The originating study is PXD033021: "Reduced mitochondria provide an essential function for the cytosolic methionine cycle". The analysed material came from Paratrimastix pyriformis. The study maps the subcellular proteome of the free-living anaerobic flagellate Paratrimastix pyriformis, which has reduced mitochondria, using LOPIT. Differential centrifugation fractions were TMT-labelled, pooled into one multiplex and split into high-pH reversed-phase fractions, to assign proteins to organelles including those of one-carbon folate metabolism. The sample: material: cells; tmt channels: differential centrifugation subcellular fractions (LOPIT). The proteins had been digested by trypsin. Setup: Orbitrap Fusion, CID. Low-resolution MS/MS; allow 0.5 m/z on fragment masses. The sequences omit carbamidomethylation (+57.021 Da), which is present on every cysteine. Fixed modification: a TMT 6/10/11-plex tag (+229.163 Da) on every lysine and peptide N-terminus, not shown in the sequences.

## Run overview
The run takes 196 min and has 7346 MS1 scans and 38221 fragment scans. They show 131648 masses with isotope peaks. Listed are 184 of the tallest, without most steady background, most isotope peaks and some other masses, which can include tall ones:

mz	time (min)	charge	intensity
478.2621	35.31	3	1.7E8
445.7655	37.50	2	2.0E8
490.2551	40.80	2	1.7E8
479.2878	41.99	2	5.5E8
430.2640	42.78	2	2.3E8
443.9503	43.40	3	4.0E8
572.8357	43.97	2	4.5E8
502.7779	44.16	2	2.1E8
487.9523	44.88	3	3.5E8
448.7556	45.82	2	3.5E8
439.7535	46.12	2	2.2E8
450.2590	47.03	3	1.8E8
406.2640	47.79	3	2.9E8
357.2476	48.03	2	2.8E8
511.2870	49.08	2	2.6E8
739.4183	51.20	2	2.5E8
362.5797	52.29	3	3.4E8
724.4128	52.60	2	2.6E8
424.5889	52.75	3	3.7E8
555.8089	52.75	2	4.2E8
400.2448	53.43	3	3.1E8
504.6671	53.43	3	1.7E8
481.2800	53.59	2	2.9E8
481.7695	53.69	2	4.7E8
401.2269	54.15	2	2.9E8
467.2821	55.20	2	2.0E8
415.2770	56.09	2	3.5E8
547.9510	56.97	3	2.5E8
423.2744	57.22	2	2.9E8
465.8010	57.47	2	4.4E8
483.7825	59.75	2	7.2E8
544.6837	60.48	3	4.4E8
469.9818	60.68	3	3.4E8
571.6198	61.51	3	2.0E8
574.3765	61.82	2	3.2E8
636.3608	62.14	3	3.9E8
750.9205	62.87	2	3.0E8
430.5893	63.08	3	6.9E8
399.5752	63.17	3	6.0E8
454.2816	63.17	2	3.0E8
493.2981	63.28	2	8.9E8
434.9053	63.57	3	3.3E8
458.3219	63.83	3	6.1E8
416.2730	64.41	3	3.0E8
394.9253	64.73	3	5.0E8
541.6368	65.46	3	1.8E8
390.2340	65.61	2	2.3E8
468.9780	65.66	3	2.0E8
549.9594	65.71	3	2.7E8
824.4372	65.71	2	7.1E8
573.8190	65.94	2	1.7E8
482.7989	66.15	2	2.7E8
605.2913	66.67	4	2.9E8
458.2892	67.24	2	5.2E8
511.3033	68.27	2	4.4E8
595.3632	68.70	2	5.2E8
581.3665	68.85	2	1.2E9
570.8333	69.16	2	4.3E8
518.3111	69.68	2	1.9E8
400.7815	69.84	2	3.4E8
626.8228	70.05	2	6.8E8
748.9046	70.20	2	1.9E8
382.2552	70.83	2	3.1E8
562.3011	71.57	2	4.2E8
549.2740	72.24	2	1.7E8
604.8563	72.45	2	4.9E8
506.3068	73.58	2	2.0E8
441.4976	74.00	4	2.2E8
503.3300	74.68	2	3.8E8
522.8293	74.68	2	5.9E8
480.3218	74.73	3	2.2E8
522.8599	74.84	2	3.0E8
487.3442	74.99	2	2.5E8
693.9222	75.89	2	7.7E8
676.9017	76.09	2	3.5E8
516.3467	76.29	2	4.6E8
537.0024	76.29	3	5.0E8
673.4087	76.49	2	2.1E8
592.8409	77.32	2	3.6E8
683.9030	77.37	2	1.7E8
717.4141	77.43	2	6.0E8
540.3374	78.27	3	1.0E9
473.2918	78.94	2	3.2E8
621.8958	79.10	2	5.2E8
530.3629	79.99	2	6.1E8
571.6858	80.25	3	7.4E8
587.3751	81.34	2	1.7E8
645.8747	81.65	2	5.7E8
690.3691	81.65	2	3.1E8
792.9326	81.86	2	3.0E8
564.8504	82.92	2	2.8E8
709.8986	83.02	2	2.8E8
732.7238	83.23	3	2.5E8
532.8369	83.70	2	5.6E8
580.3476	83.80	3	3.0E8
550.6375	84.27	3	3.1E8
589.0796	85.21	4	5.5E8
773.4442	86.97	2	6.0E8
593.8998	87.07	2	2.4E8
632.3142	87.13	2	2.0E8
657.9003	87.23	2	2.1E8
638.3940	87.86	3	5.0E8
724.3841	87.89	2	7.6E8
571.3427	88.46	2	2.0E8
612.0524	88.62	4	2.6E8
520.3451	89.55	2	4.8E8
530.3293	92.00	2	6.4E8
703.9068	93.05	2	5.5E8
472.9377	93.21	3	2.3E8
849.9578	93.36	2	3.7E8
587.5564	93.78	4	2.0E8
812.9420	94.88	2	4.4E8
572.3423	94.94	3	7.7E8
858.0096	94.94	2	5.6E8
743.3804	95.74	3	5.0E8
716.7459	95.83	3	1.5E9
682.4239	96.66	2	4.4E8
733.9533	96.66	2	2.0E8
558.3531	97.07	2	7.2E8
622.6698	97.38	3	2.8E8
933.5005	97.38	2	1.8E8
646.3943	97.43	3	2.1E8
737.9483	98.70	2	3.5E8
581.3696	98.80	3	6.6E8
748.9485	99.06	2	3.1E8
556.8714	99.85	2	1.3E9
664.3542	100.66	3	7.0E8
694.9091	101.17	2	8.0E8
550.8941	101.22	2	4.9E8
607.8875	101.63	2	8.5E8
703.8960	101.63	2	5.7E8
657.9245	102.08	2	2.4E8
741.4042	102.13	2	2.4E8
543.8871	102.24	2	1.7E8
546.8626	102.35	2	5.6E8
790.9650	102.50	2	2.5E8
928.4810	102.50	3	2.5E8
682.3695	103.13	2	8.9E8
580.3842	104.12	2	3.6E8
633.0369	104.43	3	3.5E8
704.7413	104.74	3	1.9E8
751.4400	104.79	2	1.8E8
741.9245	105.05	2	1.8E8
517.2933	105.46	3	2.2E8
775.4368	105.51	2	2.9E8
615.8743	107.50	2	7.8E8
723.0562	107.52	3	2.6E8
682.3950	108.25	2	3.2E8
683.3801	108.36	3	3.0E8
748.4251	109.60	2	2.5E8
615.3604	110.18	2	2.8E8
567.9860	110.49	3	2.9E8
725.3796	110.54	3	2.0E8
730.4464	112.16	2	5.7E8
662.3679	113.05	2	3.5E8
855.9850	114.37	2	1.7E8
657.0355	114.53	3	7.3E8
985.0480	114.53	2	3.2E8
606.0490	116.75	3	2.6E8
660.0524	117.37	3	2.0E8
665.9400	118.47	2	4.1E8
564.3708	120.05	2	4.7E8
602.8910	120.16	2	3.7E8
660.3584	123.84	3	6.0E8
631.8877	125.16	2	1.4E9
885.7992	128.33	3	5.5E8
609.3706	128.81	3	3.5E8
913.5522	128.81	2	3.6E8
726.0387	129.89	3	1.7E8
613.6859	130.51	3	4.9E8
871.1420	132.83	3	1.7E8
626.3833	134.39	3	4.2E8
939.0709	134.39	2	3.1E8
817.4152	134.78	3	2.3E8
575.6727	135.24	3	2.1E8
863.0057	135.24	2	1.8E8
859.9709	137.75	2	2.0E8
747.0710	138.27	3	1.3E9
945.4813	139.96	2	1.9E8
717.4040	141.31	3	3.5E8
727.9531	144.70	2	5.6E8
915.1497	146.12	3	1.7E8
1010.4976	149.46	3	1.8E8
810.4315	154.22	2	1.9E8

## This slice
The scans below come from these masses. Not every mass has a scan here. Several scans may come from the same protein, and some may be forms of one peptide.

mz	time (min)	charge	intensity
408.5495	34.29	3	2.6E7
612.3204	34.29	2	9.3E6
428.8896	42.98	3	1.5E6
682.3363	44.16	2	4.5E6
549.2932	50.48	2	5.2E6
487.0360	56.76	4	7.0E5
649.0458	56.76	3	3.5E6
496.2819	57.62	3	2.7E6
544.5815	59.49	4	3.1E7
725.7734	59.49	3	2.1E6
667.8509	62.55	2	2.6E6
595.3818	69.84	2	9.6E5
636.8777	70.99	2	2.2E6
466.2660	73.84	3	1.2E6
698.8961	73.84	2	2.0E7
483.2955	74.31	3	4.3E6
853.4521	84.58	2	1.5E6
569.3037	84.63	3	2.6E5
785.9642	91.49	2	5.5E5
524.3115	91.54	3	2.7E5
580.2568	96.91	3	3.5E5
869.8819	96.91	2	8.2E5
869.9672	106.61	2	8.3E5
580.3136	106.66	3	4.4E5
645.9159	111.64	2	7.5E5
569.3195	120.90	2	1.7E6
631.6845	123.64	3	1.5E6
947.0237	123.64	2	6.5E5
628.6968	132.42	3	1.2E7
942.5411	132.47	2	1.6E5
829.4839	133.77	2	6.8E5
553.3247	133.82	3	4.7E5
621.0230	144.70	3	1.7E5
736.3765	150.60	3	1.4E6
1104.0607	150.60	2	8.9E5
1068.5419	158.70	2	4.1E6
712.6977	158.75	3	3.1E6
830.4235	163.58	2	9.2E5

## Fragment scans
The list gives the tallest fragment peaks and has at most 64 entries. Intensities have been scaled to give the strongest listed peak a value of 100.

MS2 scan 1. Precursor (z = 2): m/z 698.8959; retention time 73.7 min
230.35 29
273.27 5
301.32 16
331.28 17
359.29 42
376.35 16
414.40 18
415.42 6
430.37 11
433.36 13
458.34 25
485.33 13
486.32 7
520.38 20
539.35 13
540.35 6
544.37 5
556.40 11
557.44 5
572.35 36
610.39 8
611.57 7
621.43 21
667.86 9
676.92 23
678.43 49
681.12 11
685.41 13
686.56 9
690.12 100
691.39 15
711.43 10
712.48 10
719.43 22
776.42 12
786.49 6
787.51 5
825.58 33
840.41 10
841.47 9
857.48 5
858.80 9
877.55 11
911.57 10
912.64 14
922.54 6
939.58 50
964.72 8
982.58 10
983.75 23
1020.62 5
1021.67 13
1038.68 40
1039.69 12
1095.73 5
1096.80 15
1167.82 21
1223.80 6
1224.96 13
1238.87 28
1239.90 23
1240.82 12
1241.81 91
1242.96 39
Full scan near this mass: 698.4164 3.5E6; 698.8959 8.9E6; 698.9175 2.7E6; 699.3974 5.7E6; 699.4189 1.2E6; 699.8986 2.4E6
Fragment assignments: 331.28 -> a1; 359.29 -> b1; 376.35 -> y1; 430.37 -> a2; 433.36 -> y2; 458.34 -> b2; 520.38 -> y3; 544.37 -> a3; 572.35 -> b3; 621.43 -> y4; 678.43 -> y5; 690.12 -> precursor-H2O(2+); 719.43 -> b4; 776.42 -> b5; 825.58 -> y6; 877.55 -> b6; 922.54 -> y7-NH3; 939.58 -> y7; 1020.62 -> y8-H2O; 1021.67 -> b8; 1038.68 -> y8; 1039.69 -> y8+i
Top hit: EVNFGTSGK (99%)

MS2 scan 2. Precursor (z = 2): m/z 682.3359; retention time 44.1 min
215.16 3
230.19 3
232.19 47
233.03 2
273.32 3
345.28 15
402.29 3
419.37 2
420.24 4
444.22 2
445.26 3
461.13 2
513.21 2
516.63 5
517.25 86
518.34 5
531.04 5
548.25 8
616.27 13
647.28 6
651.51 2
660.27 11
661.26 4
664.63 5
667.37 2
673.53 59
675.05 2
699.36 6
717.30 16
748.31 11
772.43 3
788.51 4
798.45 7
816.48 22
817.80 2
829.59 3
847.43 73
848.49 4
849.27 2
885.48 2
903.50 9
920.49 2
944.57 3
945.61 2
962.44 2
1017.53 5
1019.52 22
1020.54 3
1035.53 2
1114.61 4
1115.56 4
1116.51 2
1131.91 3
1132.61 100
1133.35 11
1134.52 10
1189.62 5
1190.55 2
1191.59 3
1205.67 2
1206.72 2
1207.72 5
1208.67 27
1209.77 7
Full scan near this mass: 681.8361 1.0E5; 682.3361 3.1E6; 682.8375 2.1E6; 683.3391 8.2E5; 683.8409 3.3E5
Fragment assignments: 215.16 -> y2-NH3; 232.19 -> y2; 345.28 -> b1; 402.29 -> b2; 444.22 -> y4-NH3; 461.13 -> y4; 517.25 -> b3; 518.34 -> b3+i; 548.25 -> y5; 616.27 -> b4; 647.28 -> y6; 673.53 -> precursor-H2O(2+); 699.36 -> b5-H2O; 717.30 -> b5; 748.31 -> y7; 788.51 -> a6; 798.45 -> b6-H2O; 816.48 -> b6; 847.43 -> y8; 848.49 -> y8+i; 885.48 -> b7-H2O; 903.50 -> b7; 944.57 -> y9-H2O; 945.61 -> y9-H2O+i; 962.44 -> y9; 1017.53 -> b8; 1019.52 -> y10; 1020.54 -> y10+i; 1114.61 -> b9-H2O; 1132.61 -> b9; 1189.62 -> b10; 1190.55 -> b10+i
Top hit: DGDVTVSNDGR (99%)

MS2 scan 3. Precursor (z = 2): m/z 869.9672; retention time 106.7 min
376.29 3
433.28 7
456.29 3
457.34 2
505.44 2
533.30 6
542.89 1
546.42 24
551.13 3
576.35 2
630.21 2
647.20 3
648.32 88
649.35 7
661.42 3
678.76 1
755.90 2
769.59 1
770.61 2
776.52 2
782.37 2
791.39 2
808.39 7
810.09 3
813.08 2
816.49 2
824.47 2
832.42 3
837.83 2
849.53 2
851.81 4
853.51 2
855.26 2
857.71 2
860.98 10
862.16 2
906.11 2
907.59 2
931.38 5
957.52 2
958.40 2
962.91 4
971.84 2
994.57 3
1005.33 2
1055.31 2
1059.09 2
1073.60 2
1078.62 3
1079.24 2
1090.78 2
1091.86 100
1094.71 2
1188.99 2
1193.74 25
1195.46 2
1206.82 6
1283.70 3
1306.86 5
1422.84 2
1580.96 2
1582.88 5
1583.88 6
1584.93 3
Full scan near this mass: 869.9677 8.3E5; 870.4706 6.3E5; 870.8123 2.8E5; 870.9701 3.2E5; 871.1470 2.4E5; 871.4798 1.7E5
Fragment assignments: 433.28 -> y2; 533.30 -> b3; 546.42 -> y3; 630.21 -> b4-H2O; 648.32 -> b4; 649.35 -> b4+i; 661.42 -> y4; 791.39 -> y5-NH3; 808.39 -> y5; 832.42 -> b6; 860.98 -> precursor-H2O(2+); 931.38 -> b7; 994.57 -> y7; 1073.60 -> y8-H2O; 1078.62 -> b8; 1091.86 -> y8; 1193.74 -> b9; 1206.82 -> y9; 1306.86 -> b10
Top hit: SSEDPSVFDLGK (99%)

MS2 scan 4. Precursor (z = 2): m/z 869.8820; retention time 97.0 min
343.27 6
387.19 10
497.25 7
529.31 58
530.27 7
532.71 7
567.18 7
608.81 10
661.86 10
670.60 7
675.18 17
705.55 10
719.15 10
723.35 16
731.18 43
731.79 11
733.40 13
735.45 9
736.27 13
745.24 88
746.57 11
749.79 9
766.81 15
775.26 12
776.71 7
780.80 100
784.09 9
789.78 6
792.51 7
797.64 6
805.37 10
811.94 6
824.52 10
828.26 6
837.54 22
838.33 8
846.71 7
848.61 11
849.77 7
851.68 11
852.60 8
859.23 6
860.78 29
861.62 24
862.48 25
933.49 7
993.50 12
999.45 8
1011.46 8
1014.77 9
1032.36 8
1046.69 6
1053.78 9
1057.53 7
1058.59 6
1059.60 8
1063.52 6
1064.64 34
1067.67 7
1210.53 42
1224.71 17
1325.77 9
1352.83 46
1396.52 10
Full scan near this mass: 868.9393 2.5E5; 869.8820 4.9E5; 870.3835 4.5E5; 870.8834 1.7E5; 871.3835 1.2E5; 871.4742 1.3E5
Fragment assignments: 343.27 -> b1; 387.19 -> y3; 497.25 -> y4-H2O; 529.31 -> b3; 530.27 -> b3+i; 675.18 -> y5; 705.55 -> a5; 733.40 -> b5; 745.24 -> b11(2+); 780.80 -> b12(2+); 859.23 -> y7-H2O; 860.78 -> precursor-H2O(2+); 862.48 -> b6; 993.50 -> b7; 1046.69 -> b8-H2O; 1064.64 -> b8; 1210.53 -> y10; 1224.71 -> b9; 1352.83 -> b10; 1396.52 -> y12
Top hit: IADGFEMACQHAC (99%)

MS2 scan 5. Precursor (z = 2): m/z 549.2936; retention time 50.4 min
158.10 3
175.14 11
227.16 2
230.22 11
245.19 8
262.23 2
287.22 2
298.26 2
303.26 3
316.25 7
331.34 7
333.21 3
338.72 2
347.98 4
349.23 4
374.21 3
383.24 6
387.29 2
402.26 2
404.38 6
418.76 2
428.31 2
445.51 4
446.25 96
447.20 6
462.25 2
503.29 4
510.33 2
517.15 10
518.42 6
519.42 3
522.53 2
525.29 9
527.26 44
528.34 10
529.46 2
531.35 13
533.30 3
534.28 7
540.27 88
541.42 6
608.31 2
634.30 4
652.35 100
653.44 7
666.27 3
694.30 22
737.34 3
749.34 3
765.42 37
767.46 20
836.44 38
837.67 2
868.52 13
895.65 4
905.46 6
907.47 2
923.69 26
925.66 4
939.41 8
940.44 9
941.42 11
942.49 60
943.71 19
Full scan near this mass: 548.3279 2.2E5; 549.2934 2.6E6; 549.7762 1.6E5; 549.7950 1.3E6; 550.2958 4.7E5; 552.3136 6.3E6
Fragment assignments: 158.10 -> y1-NH3; 175.14 -> y1; 245.19 -> y2-NH3; 262.23 -> y2; 303.26 -> a1; 316.25 -> y3-NH3; 331.34 -> b1; 333.21 -> y3; 387.29 -> y4-NH3; 404.38 -> y4; 428.31 -> b2-H2O; 446.25 -> b2; 447.20 -> b2+i; 533.30 -> y5-H2O; 534.28 -> y5-NH3; 540.27 -> precursor-H2O(2+); 634.30 -> y6-H2O; 652.35 -> y6; 653.44 -> y6+i; 694.30 -> b4; 749.34 -> y7-H2O; 765.42 -> b5; 767.46 -> y7; 836.44 -> b6; 905.46 -> b7-H2O
Top hit: TDTFAASR (99%)

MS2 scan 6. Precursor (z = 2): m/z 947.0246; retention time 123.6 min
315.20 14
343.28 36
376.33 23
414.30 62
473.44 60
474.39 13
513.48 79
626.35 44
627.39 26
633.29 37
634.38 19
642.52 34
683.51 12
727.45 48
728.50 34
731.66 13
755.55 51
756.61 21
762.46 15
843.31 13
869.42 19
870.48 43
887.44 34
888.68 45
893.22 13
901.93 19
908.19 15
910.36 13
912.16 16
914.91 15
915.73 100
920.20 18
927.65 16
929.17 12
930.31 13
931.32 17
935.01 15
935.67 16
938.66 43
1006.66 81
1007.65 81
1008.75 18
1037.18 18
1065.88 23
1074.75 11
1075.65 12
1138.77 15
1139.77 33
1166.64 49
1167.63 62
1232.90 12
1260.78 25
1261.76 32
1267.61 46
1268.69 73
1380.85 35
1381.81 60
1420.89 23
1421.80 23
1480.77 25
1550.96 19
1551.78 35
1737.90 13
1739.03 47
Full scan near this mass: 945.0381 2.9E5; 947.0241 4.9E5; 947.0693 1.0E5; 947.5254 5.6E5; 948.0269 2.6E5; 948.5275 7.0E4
Fragment assignments: 315.20 -> a1; 343.28 -> b1; 376.33 -> y1; 414.30 -> b2; 473.44 -> y2; 474.39 -> y2+i; 513.48 -> b3; 626.35 -> b4; 633.29 -> y3; 634.38 -> y3+i; 727.45 -> b5; 762.46 -> y4; 869.42 -> b6-H2O; 887.44 -> b6; 1006.66 -> y6; 1166.64 -> y7; 1260.78 -> b9; 1267.61 -> y8; 1380.85 -> y9; 1420.89 -> b10; 1421.80 -> b10+i; 1550.96 -> y11
Top hit: IAVLTCPFECPK (99%)

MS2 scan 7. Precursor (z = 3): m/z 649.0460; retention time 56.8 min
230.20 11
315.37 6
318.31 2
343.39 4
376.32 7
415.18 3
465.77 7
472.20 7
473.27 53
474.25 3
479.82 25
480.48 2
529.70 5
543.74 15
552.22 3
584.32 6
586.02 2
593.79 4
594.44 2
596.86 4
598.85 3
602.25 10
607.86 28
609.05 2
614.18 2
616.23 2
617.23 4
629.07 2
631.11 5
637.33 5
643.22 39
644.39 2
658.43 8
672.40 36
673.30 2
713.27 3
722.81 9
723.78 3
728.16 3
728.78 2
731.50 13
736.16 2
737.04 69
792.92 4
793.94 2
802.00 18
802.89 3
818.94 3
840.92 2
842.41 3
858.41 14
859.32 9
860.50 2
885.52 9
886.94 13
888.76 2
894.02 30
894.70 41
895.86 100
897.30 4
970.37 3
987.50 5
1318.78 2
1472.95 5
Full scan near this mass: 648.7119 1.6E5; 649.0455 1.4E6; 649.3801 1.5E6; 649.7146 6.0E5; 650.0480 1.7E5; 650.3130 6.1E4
Fragment assignments: 376.32 -> y1; 415.18 -> b3(2+); 472.20 -> b2; 473.27 -> y2; 474.25 -> y2+i; 479.82 -> b4(2+); 543.74 -> b5(2+); 584.32 -> y3-H2O; 598.85 -> b6-H2O(2+); 602.25 -> y3; 607.86 -> b6(2+); 643.22 -> precursor-H2O(3+); 672.40 -> b7(2+); 713.27 -> y4-H2O; 731.50 -> y4; 737.04 -> b8(2+); 792.92 -> y9-H2O(2+); 802.00 -> y9(2+); 842.41 -> y5-NH3; 987.50 -> y6
Top hit: IEKEQQEEPK (99%)

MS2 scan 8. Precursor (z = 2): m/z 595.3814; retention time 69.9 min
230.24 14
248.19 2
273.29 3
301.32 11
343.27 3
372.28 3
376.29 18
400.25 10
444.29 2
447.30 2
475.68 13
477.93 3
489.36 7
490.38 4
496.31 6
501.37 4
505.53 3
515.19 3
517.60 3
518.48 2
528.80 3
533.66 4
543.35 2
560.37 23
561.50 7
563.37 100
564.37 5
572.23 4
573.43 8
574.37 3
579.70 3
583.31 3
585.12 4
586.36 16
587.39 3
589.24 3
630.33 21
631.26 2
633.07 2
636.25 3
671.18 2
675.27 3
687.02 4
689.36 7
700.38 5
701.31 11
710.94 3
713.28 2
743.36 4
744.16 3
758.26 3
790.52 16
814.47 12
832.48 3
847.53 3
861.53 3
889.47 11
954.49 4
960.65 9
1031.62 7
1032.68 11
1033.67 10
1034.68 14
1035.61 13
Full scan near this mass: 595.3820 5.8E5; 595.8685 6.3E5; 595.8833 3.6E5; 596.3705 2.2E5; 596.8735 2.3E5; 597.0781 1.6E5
Fragment assignments: 273.29 -> a1; 301.32 -> b1; 372.28 -> a2; 376.29 -> y1; 400.25 -> b2; 489.36 -> y2; 501.37 -> b3; 586.36 -> precursor-H2O(2+); 689.36 -> y4; 701.31 -> b5; 790.52 -> y5; 814.47 -> b6; 889.47 -> y6
Top hit: AVTAEIK (85%)

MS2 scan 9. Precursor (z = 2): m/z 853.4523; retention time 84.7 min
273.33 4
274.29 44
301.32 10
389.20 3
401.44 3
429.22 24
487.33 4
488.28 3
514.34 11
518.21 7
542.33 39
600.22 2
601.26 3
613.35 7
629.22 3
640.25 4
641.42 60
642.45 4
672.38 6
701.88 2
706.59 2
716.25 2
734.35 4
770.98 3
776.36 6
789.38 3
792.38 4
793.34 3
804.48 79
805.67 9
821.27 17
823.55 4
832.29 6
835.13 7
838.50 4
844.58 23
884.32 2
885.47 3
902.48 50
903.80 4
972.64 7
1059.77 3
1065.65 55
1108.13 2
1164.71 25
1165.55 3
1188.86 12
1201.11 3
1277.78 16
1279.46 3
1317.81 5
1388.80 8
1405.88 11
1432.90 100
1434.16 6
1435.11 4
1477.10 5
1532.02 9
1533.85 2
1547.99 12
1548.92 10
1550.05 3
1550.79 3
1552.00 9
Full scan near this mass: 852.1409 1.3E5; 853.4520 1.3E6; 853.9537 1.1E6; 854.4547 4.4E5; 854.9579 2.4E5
Fragment assignments: 273.33 -> a1; 274.29 -> y2; 301.32 -> b1; 389.20 -> y3; 401.44 -> a2; 429.22 -> b2; 514.34 -> a3; 518.21 -> y4; 542.33 -> b3; 641.42 -> b4; 642.45 -> b4+i; 734.35 -> y6; 804.48 -> b5; 844.58 -> precursor-H2O(2+); 885.47 -> y8-NH3; 902.48 -> y8; 972.64 -> b7; 1059.77 -> b8; 1065.65 -> y9; 1164.71 -> y10; 1165.55 -> y10+i; 1188.86 -> b9; 1277.78 -> y11; 1317.81 -> b10; 1388.80 -> y12-NH3; 1405.88 -> y12; 1432.90 -> b11; 1532.02 -> b12
Top hit: AQLVYPASEEDVR (99%)

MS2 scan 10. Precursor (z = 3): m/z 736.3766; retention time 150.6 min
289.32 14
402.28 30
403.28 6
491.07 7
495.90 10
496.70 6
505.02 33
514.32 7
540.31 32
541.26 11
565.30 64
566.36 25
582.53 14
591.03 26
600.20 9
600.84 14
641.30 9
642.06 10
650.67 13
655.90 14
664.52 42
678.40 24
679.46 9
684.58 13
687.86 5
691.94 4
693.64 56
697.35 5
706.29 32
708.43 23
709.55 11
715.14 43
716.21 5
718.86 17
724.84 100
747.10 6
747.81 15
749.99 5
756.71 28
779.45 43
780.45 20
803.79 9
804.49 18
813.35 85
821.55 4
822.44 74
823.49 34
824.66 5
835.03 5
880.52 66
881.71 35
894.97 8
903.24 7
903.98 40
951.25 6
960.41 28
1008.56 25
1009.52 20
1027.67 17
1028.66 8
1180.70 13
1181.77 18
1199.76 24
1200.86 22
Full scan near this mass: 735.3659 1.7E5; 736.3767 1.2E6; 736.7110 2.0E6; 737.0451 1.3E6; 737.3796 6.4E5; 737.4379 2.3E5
Fragment assignments: 289.32 -> y2; 402.28 -> y3; 403.28 -> y3+i; 514.32 -> y8(2+); 540.31 -> b2; 541.26 -> b2+i; 565.30 -> y4; 566.36 -> y4+i; 591.03 -> b8(2+); 600.20 -> y10(2+); 664.52 -> b9(2+); 678.40 -> y5; 679.46 -> y5+i; 684.58 -> y11-H2O(2+); 693.64 -> y11(2+); 708.43 -> b4; 709.55 -> b4+i; 715.14 -> b10(2+); 779.45 -> y6; 780.45 -> y6+i; 804.49 -> b5-H2O; 822.44 -> b5; 823.49 -> b5+i; 880.52 -> y7; 881.71 -> y7+i; 951.25 -> b14-H2O(2+); 960.41 -> b14(2+); 1008.56 -> b6; 1009.52 -> b6+i; 1027.67 -> y8; 1028.66 -> y8+i; 1180.70 -> b8; 1199.76 -> y10; 1200.86 -> y10+i
Top hit: FYPANWN[+0.9840]GFTTLYINR (90%)

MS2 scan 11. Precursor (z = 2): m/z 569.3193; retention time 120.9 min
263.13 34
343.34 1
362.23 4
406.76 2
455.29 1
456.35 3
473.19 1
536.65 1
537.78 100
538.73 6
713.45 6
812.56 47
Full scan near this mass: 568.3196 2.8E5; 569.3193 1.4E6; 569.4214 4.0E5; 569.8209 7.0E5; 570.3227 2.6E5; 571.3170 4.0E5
Fragment assignments: no assignments
Top hit: no reliable match

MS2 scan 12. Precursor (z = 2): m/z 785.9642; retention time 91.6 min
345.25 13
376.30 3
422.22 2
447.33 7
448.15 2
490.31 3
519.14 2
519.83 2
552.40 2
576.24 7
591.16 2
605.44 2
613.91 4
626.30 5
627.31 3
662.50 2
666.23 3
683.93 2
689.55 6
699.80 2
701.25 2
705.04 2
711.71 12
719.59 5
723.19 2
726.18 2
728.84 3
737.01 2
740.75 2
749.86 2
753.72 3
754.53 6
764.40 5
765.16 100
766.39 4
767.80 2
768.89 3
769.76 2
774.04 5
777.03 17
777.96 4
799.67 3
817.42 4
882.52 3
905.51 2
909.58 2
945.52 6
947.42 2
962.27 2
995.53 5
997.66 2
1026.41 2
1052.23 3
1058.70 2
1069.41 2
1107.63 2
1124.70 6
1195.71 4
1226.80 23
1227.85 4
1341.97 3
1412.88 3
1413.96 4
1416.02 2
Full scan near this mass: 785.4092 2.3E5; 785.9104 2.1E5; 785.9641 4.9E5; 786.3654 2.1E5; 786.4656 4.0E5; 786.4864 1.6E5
Fragment assignments: 345.25 -> b1; 376.30 -> y1; 447.33 -> y2; 448.15 -> y2+i; 576.24 -> y3; 613.91 -> y9(2+); 626.30 -> b4; 627.31 -> b4+i; 689.55 -> y4; 754.53 -> b5; 777.03 -> precursor-H2O(2+); 817.42 -> y5; 882.52 -> b6; 945.52 -> y6; 995.53 -> b7; 1124.70 -> b8; 1195.71 -> b9; 1226.80 -> y9; 1227.85 -> y9+i
Top hit: DPALQQLEAK (99%)

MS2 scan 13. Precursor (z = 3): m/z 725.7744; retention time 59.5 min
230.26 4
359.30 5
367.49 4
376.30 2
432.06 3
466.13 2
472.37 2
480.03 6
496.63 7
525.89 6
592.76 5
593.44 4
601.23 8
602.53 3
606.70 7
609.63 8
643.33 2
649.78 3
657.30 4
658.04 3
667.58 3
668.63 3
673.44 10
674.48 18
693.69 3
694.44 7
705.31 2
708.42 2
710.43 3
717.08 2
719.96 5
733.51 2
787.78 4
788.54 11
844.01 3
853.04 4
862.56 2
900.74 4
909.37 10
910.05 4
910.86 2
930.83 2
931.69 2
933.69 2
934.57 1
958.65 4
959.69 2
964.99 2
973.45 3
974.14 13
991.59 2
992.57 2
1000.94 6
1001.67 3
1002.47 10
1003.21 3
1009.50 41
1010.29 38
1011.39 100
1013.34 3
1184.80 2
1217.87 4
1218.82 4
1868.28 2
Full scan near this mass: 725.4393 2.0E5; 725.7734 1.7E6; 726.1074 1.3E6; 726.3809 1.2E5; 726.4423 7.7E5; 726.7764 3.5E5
Fragment assignments: 367.49 -> y2(2+); 376.30 -> y1; 432.06 -> y3(2+); 472.37 -> b2; 480.03 -> b4(2+); 496.63 -> y4(2+); 525.89 -> y7(3+); 606.70 -> y9(3+); 609.63 -> y6(2+); 657.30 -> b7(2+); 719.96 -> precursor-H2O(3+); 733.51 -> y2; 862.56 -> y3; 909.37 -> y9(2+); 958.65 -> b4; 959.69 -> b4+i; 991.59 -> y4; 1184.80 -> b6; 1217.87 -> y6; 1218.82 -> y6+i
Top hit: EIEKPEEEKK (99%)

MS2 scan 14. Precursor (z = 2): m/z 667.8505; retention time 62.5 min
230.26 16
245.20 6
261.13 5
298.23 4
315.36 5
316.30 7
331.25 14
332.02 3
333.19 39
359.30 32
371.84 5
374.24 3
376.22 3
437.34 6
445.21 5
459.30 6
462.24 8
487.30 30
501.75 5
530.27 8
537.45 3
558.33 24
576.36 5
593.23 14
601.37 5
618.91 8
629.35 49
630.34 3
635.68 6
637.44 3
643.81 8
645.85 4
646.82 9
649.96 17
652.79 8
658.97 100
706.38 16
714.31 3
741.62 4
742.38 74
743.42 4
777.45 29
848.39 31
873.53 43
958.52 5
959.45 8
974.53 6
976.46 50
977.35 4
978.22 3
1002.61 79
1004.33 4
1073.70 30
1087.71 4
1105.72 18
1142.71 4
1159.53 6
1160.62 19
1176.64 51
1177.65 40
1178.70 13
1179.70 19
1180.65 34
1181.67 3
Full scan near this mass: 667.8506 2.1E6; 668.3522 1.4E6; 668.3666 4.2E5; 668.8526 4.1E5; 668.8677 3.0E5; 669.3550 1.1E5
Fragment assignments: 245.20 -> y2-NH3; 331.25 -> a1; 333.19 -> y3; 359.30 -> b1; 445.21 -> y4-NH3; 459.30 -> a2; 462.24 -> y4; 487.30 -> b2; 530.27 -> a3; 558.33 -> b3; 576.36 -> y5-NH3; 593.23 -> y5; 601.37 -> a4; 629.35 -> b4; 630.34 -> b4+i; 658.97 -> precursor-H2O(2+); 706.38 -> y6; 742.38 -> b5; 743.42 -> b5+i; 777.45 -> y7; 848.39 -> y8; 873.53 -> b6; 958.52 -> y9-H2O; 959.45 -> y9-NH3; 974.53 -> a7; 976.46 -> y9; 977.35 -> y9+i; 1002.61 -> b7; 1073.70 -> b8; 1142.71 -> b9-H2O; 1160.62 -> b9
Top hit: EQAALMEASR (99%)

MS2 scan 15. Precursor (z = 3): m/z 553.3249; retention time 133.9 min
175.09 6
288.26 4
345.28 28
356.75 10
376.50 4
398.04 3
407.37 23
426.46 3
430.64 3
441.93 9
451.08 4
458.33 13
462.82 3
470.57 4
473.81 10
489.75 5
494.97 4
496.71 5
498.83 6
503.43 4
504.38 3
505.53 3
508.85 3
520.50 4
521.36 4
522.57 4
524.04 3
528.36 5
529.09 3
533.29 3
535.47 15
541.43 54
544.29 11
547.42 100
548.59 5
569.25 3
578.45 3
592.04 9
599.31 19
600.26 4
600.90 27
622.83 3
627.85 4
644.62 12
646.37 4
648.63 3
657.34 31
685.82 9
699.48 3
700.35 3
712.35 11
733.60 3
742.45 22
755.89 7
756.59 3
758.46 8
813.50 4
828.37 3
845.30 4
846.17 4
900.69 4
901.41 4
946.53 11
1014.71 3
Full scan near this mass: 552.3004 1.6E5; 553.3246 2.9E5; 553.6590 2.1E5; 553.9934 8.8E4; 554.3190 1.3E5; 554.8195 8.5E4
Fragment assignments: 175.09 -> y1; 288.26 -> y2; 345.28 -> y3; 356.75 -> b5(2+); 407.37 -> b6(2+); 441.93 -> b7-H2O(2+); 458.33 -> y4; 473.81 -> y8(2+); 528.36 -> b3; 547.42 -> precursor-H2O(3+); 592.04 -> b9-H2O(2+); 599.31 -> b4; 600.26 -> b4+i; 600.90 -> b9(2+); 622.83 -> y11(2+); 657.34 -> b10(2+); 685.82 -> b11(2+); 712.35 -> b5; 742.45 -> b12(2+); 758.46 -> y6; 813.50 -> b6; 900.69 -> b7; 946.53 -> y8; 1014.71 -> b8
Top hit: ALNALTSNWIGLR (99%)

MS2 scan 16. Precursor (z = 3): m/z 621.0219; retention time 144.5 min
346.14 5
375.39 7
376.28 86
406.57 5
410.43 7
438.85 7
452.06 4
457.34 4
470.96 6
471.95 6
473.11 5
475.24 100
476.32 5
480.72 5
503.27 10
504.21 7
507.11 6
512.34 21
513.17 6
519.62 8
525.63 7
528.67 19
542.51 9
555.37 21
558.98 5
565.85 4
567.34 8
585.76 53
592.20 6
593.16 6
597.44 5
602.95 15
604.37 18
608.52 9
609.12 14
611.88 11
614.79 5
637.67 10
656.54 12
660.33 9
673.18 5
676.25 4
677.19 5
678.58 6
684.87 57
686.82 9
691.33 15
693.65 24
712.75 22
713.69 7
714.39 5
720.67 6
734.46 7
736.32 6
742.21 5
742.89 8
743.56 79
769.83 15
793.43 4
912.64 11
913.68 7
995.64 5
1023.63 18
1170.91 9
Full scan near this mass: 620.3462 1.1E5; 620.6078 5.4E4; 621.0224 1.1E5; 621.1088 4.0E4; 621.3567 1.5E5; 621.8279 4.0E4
Fragment assignments: 376.28 -> y1; 457.34 -> y2-H2O; 475.24 -> y2; 476.32 -> y2+i; 503.27 -> b7-H2O(2+); 512.34 -> b7(2+); 585.76 -> b8(2+); 604.37 -> y3; 684.87 -> b10-H2O(2+); 686.82 -> y10(2+); 691.33 -> y4; 736.32 -> b4; 743.56 -> b11(2+); 793.43 -> b5; 1023.63 -> b7
Top hit: LFFVGTEFSEVK (99%)

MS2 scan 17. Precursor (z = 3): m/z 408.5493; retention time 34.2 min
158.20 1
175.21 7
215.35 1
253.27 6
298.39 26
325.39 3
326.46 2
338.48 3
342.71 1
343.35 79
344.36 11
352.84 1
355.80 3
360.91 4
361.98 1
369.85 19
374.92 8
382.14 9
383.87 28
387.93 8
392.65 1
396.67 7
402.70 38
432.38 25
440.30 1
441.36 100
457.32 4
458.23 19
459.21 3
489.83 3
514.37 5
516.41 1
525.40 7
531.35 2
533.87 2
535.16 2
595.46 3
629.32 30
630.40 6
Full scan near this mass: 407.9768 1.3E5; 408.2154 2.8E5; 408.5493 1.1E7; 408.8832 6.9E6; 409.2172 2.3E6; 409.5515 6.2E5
Fragment assignments: 175.21 -> y1; 298.39 -> y5(2+); 343.35 -> y3; 355.80 -> y6(2+); 374.92 -> b5-H2O(2+); 383.87 -> b5(2+); 402.70 -> precursor-H2O(3+); 457.32 -> b2; 458.23 -> y4; 459.21 -> y4+i; 489.83 -> b7(2+); 514.37 -> b3; 525.40 -> b8(2+); 595.46 -> y5; 629.32 -> b4; 630.40 -> b4+i
Top hit: NIGDHDPAR (99%)

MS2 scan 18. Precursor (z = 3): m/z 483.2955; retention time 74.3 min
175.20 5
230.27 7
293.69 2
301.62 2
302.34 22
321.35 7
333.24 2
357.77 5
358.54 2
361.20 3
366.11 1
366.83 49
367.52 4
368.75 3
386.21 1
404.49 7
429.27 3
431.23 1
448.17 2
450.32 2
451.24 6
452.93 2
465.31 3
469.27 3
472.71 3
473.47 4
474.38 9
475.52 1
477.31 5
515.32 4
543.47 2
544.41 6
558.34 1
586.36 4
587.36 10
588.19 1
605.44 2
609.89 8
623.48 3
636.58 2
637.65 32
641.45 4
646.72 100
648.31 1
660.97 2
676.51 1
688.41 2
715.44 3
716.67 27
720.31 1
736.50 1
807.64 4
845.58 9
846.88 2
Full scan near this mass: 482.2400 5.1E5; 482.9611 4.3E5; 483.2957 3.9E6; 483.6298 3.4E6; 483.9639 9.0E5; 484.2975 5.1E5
Fragment assignments: 175.20 -> y1; 302.34 -> y3(2+); 361.20 -> b1; 366.83 -> y4(2+); 474.38 -> b2; 475.52 -> b2+i; 544.41 -> y7(2+); 587.36 -> b3; 588.19 -> b3+i; 637.65 -> b7(2+); 716.67 -> b4; 845.58 -> b5
Top hit: MLLEEAKR (99%)

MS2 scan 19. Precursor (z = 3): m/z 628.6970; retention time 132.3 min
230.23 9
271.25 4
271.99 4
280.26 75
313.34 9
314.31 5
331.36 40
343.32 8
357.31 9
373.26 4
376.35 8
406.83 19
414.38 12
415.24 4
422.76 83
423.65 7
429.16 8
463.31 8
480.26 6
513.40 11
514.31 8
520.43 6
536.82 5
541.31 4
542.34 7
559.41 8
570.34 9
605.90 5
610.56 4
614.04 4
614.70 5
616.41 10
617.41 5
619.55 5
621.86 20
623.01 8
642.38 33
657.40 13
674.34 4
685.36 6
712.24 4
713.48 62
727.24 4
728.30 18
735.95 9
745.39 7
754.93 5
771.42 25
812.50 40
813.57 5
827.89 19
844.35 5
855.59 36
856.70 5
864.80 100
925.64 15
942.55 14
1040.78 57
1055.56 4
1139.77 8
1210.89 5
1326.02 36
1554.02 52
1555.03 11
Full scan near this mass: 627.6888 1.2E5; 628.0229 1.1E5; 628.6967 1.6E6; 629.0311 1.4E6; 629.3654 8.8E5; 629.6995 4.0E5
Fragment assignments: 280.26 -> y4(2+); 313.34 -> y2-H2O; 331.36 -> y2; 343.32 -> b1; 357.31 -> b5(2+); 373.26 -> y6(2+); 406.83 -> b6(2+); 414.38 -> b2; 415.24 -> b2+i; 422.76 -> y7(2+); 463.31 -> b7(2+); 480.26 -> y8(2+); 513.40 -> b3; 536.82 -> y9(2+); 541.31 -> y4-H2O; 542.34 -> y4-NH3; 559.41 -> y4; 570.34 -> b9(2+); 605.90 -> b10(2+); 621.86 -> y11(2+); 642.38 -> b4; 657.40 -> y5-NH3; 674.34 -> y5; 713.48 -> b5; 728.30 -> y6-NH3; 735.95 -> y13(2+); 745.39 -> y6; 771.42 -> y14(2+); 812.50 -> b6; 813.57 -> b6+i; 844.35 -> y7; 855.59 -> b14(2+); 925.64 -> b7; 942.55 -> y8-NH3; 1040.78 -> b8; 1055.56 -> y9-NH3; 1139.77 -> b9; 1210.89 -> b10; 1326.02 -> b11; 1554.02 -> b13; 1555.03 -> b13+i
Top hit: IAVEAVLDVADLDRR (99%)

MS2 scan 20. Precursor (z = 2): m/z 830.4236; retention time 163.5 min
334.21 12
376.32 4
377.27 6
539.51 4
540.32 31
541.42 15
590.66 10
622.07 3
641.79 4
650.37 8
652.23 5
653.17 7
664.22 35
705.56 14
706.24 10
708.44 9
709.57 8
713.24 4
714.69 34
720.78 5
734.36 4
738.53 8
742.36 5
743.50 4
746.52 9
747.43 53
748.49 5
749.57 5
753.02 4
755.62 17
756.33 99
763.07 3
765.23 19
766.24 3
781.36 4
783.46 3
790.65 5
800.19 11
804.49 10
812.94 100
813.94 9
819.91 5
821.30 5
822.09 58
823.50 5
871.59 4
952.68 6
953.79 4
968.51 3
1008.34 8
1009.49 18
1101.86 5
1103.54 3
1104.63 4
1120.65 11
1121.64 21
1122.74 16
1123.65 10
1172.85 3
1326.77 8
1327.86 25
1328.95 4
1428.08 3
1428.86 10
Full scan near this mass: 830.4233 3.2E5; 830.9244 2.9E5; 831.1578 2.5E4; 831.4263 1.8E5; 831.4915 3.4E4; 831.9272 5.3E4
Relative to scan 10, the neutral mass is about 547.28 Da lighter. The peaks in common include that scan's b2 and b4. Moved by the same mass: that scan's y10 to 652.23 (y6 here).
Fragment assignments: 334.21 -> y3; 377.27 -> b1; 540.32 -> b2; 652.23 -> y6; 708.44 -> b4; 804.49 -> b5-H2O; 1103.54 -> y10-NH3; 1104.63 -> b7-H2O; 1120.65 -> y10; 1326.77 -> b9
Top hit: FYPANWNGFTTL (99%)

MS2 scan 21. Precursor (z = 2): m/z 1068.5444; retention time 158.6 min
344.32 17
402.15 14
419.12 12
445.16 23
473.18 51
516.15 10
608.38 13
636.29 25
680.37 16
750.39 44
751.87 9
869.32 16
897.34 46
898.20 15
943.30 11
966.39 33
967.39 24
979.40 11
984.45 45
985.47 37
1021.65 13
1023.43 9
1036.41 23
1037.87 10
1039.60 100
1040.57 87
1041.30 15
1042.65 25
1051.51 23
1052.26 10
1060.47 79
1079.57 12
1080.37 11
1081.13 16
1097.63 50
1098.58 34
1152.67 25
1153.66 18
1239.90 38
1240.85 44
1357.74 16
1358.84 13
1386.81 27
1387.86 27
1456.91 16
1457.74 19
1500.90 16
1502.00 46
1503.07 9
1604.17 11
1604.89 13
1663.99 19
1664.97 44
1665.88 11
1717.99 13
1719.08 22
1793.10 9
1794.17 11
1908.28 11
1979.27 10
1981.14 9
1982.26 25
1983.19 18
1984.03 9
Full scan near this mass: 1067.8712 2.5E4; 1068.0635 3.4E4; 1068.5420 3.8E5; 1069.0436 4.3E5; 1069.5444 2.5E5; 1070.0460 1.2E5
Fragment assignments: 344.32 -> b1; 402.15 -> y3-NH3; 419.12 -> y3; 445.16 -> a2; 473.18 -> b2; 608.38 -> a3; 636.29 -> b3; 680.37 -> y5; 750.39 -> b4; 869.32 -> a5; 897.34 -> b5; 898.20 -> b5+i; 966.39 -> b6-H2O; 984.45 -> b6; 1039.60 -> y8; 1060.47 -> precursor-NH3(2+); 1079.57 -> b7-H2O; 1097.63 -> b7; 1098.58 -> b7+i; 1152.67 -> y9; 1153.66 -> y9+i; 1239.90 -> y10; 1357.74 -> b9; 1358.84 -> b9+i; 1386.81 -> y11; 1387.86 -> y11+i; 1456.91 -> b10; 1500.90 -> y12; 1663.99 -> y13; 1717.99 -> b12; 1793.10 -> y14; 1794.17 -> y14+i
Top hit: NEYNFSLPYVFNPFR (99%)

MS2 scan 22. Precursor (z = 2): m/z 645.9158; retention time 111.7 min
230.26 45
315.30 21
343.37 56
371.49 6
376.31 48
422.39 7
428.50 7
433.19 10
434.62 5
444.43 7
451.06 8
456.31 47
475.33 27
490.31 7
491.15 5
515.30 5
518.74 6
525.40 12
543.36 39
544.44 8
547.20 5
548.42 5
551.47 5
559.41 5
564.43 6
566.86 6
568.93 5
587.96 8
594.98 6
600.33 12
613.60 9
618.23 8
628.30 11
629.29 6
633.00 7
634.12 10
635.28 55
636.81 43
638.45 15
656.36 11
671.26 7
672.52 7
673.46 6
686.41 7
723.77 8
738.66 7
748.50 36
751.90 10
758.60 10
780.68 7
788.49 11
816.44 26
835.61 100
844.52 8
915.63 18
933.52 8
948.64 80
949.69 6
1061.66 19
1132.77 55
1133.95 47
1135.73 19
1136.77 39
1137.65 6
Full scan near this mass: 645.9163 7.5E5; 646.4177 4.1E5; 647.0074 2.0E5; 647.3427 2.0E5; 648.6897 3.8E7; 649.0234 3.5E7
Fragment assignments: 315.30 -> a1; 343.37 -> b1; 376.31 -> y1; 428.50 -> a2; 456.31 -> b2; 475.33 -> y2; 515.30 -> a3; 525.40 -> b3-H2O; 543.36 -> b3; 544.44 -> b3+i; 618.23 -> y3-NH3; 635.28 -> y3; 636.81 -> precursor-H2O(2+); 638.45 -> b4-H2O; 656.36 -> b4; 748.50 -> y4; 788.49 -> a5; 816.44 -> b5; 835.61 -> y5; 915.63 -> b6; 948.64 -> y6; 949.69 -> y6+i
Top hit: LLSLCVK (99%)

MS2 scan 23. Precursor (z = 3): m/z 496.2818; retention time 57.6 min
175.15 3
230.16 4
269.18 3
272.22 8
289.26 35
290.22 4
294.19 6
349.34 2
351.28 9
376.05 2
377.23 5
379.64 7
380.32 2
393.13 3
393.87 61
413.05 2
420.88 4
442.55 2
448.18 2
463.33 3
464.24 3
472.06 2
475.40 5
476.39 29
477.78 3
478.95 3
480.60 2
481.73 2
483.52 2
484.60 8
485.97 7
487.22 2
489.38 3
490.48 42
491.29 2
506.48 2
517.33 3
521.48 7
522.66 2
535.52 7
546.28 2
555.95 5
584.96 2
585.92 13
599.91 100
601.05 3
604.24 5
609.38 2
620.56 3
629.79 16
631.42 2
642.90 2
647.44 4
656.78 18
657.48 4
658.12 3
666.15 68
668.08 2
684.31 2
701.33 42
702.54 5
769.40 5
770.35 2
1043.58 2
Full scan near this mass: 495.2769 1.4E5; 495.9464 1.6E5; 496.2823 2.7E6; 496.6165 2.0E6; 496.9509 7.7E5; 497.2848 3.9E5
Fragment assignments: 175.15 -> y1; 272.22 -> y2-NH3; 289.26 -> y2; 351.28 -> y6(2+); 377.23 -> b1; 393.87 -> b5(2+); 476.39 -> b2; 485.97 -> b7(2+); 490.48 -> precursor-H2O(3+); 517.33 -> y4; 535.52 -> b8(2+); 555.95 -> y10(2+); 599.91 -> b9(2+); 604.24 -> y5; 656.78 -> b10(2+); 701.33 -> y6
Top hit: FVPGRPSVENR (95%)

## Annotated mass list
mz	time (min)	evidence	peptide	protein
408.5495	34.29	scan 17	NIGDHDPAR	Alpha/beta-glucosidase agdc (A0ABQ8UG69)
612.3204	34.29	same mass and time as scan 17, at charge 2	NIGDHDPAR	Alpha/beta-glucosidase agdc (A0ABQ8UG69)
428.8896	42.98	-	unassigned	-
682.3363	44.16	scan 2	DGDVTVSNDGR	T-complex protein 1 subunit epsilon (A0ABQ8UUH6)
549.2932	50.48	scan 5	TDTFAASR	Nudix hydrolase domain-containing protein (A0ABQ8USA1)
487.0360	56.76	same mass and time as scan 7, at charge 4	IEKEQQEEPK	Alpha/beta-glucosidase agdc (A0ABQ8UG69)
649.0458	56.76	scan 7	IEKEQQEEPK	Alpha/beta-glucosidase agdc (A0ABQ8UG69)
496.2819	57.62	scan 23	FVPGRPSVENR	Nudix hydrolase domain-containing protein (A0ABQ8USA1)
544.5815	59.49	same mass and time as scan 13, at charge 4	EIEKPEEEKK	Alpha/beta-glucosidase agdc (A0ABQ8UG69)
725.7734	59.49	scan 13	EIEKPEEEKK	Alpha/beta-glucosidase agdc (A0ABQ8UG69)
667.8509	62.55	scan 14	EQAALMEASR	ATP-binding cassette sub-family D member 3 (A0ABQ8UTL4)
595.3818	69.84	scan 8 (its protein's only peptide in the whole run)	AVTAEIK	Uncharacterized protein (A0ABQ8U384) (rests on one peptide)
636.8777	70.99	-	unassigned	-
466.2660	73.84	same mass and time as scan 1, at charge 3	EVNFGTSGK	T-complex protein 1 subunit epsilon (A0ABQ8UUH6)
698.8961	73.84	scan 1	EVNFGTSGK	T-complex protein 1 subunit epsilon (A0ABQ8UUH6)
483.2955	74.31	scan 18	MLLEEAKR	T-complex protein 1 subunit epsilon (A0ABQ8UUH6)
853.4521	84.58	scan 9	AQLVYPASEEDVR	ATP-binding cassette sub-family D member 3 (A0ABQ8UTL4)
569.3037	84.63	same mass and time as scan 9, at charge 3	AQLVYPASEEDVR	ATP-binding cassette sub-family D member 3 (A0ABQ8UTL4)
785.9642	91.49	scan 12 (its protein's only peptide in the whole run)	DPALQQLEAK	Intraflagellar Transport Protein 72/74 (A0ABQ8UAK9) (rests on one peptide)
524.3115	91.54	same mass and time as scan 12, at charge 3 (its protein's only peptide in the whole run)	DPALQQLEAK	Intraflagellar Transport Protein 72/74 (A0ABQ8UAK9) (rests on one peptide)
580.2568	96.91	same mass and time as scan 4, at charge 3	IADGFEMACQHAC	T-complex protein 1 subunit epsilon (A0ABQ8UUH6)
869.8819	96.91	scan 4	IADGFEMACQHAC	T-complex protein 1 subunit epsilon (A0ABQ8UUH6)
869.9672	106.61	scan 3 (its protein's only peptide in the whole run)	SSEDPSVFDLGK	N-acetyltransferase domain-containing protein (A0ABQ8UNU0) (rests on one peptide)
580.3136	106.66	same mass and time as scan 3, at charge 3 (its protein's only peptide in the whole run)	SSEDPSVFDLGK	N-acetyltransferase domain-containing protein (A0ABQ8UNU0) (rests on one peptide)
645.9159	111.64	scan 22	LLSLCVK	ATP-binding cassette sub-family D member 3 (A0ABQ8UTL4)
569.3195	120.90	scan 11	unassigned	-
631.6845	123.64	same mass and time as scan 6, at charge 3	IAVLTCPFECPK	T-complex protein 1 subunit epsilon (A0ABQ8UUH6)
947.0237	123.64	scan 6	IAVLTCPFECPK	T-complex protein 1 subunit epsilon (A0ABQ8UUH6)
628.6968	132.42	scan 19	IAVEAVLDVADLDRR	T-complex protein 1 subunit epsilon (A0ABQ8UUH6)
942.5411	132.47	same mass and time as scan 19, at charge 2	IAVEAVLDVADLDRR	T-complex protein 1 subunit epsilon (A0ABQ8UUH6)
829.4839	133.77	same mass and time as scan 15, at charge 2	ALNALTSNWIGLR	ATP-binding cassette sub-family D member 3 (A0ABQ8UTL4)
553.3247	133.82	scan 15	ALNALTSNWIGLR	ATP-binding cassette sub-family D member 3 (A0ABQ8UTL4)
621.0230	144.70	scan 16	LFFVGTEFSEVK	Alpha/beta-glucosidase agdc (A0ABQ8UG69)
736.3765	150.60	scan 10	FYPANWN[+0.9840]GFTTLYINR	Alpha/beta-glucosidase agdc (A0ABQ8UG69)
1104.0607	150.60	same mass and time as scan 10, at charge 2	FYPANWN[+0.9840]GFTTLYINR	Alpha/beta-glucosidase agdc (A0ABQ8UG69)
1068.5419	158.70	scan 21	NEYNFSLPYVFNPFR	Alpha/beta-glucosidase agdc (A0ABQ8UG69)
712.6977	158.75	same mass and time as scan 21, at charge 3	NEYNFSLPYVFNPFR	Alpha/beta-glucosidase agdc (A0ABQ8UG69)
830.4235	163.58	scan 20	FYPANWNGFTTL	Alpha/beta-glucosidase agdc (A0ABQ8UG69)

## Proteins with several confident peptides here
- Scans 1, 2, 4, 6, 18 and 19: 6 peptides of T-complex protein 1 subunit epsilon (PAPYR_797, A0ABQ8UUH6). These scans cover residues 65-75, 133-145, 188-202, 248-259, 361-369 and 394-401 of its 543 residues.
- Scans 5 and 23: 2 peptides of Nudix hydrolase domain-containing protein (PAPYR_3430, A0ABQ8USA1). These scans cover residues 99-117 of its 171 residues.
- Scans 7, 10, 13, 16, 17, 20 and 21: 7 peptides of Alpha/beta-glucosidase agdc (PAPYR_7797, A0ABQ8UG69). These scans cover residues 4-13, 18-27, 78-89, 201-209, 236-250 and 360-375 of its 619 residues.
- Scans 9, 14, 15 and 22: 4 peptides of ATP-binding cassette sub-family D member 3 (PAPYR_2517, A0ABQ8UTL4). These scans cover residues 550-562, 661-667, 755-764 and 899-911 of its 1030 residues.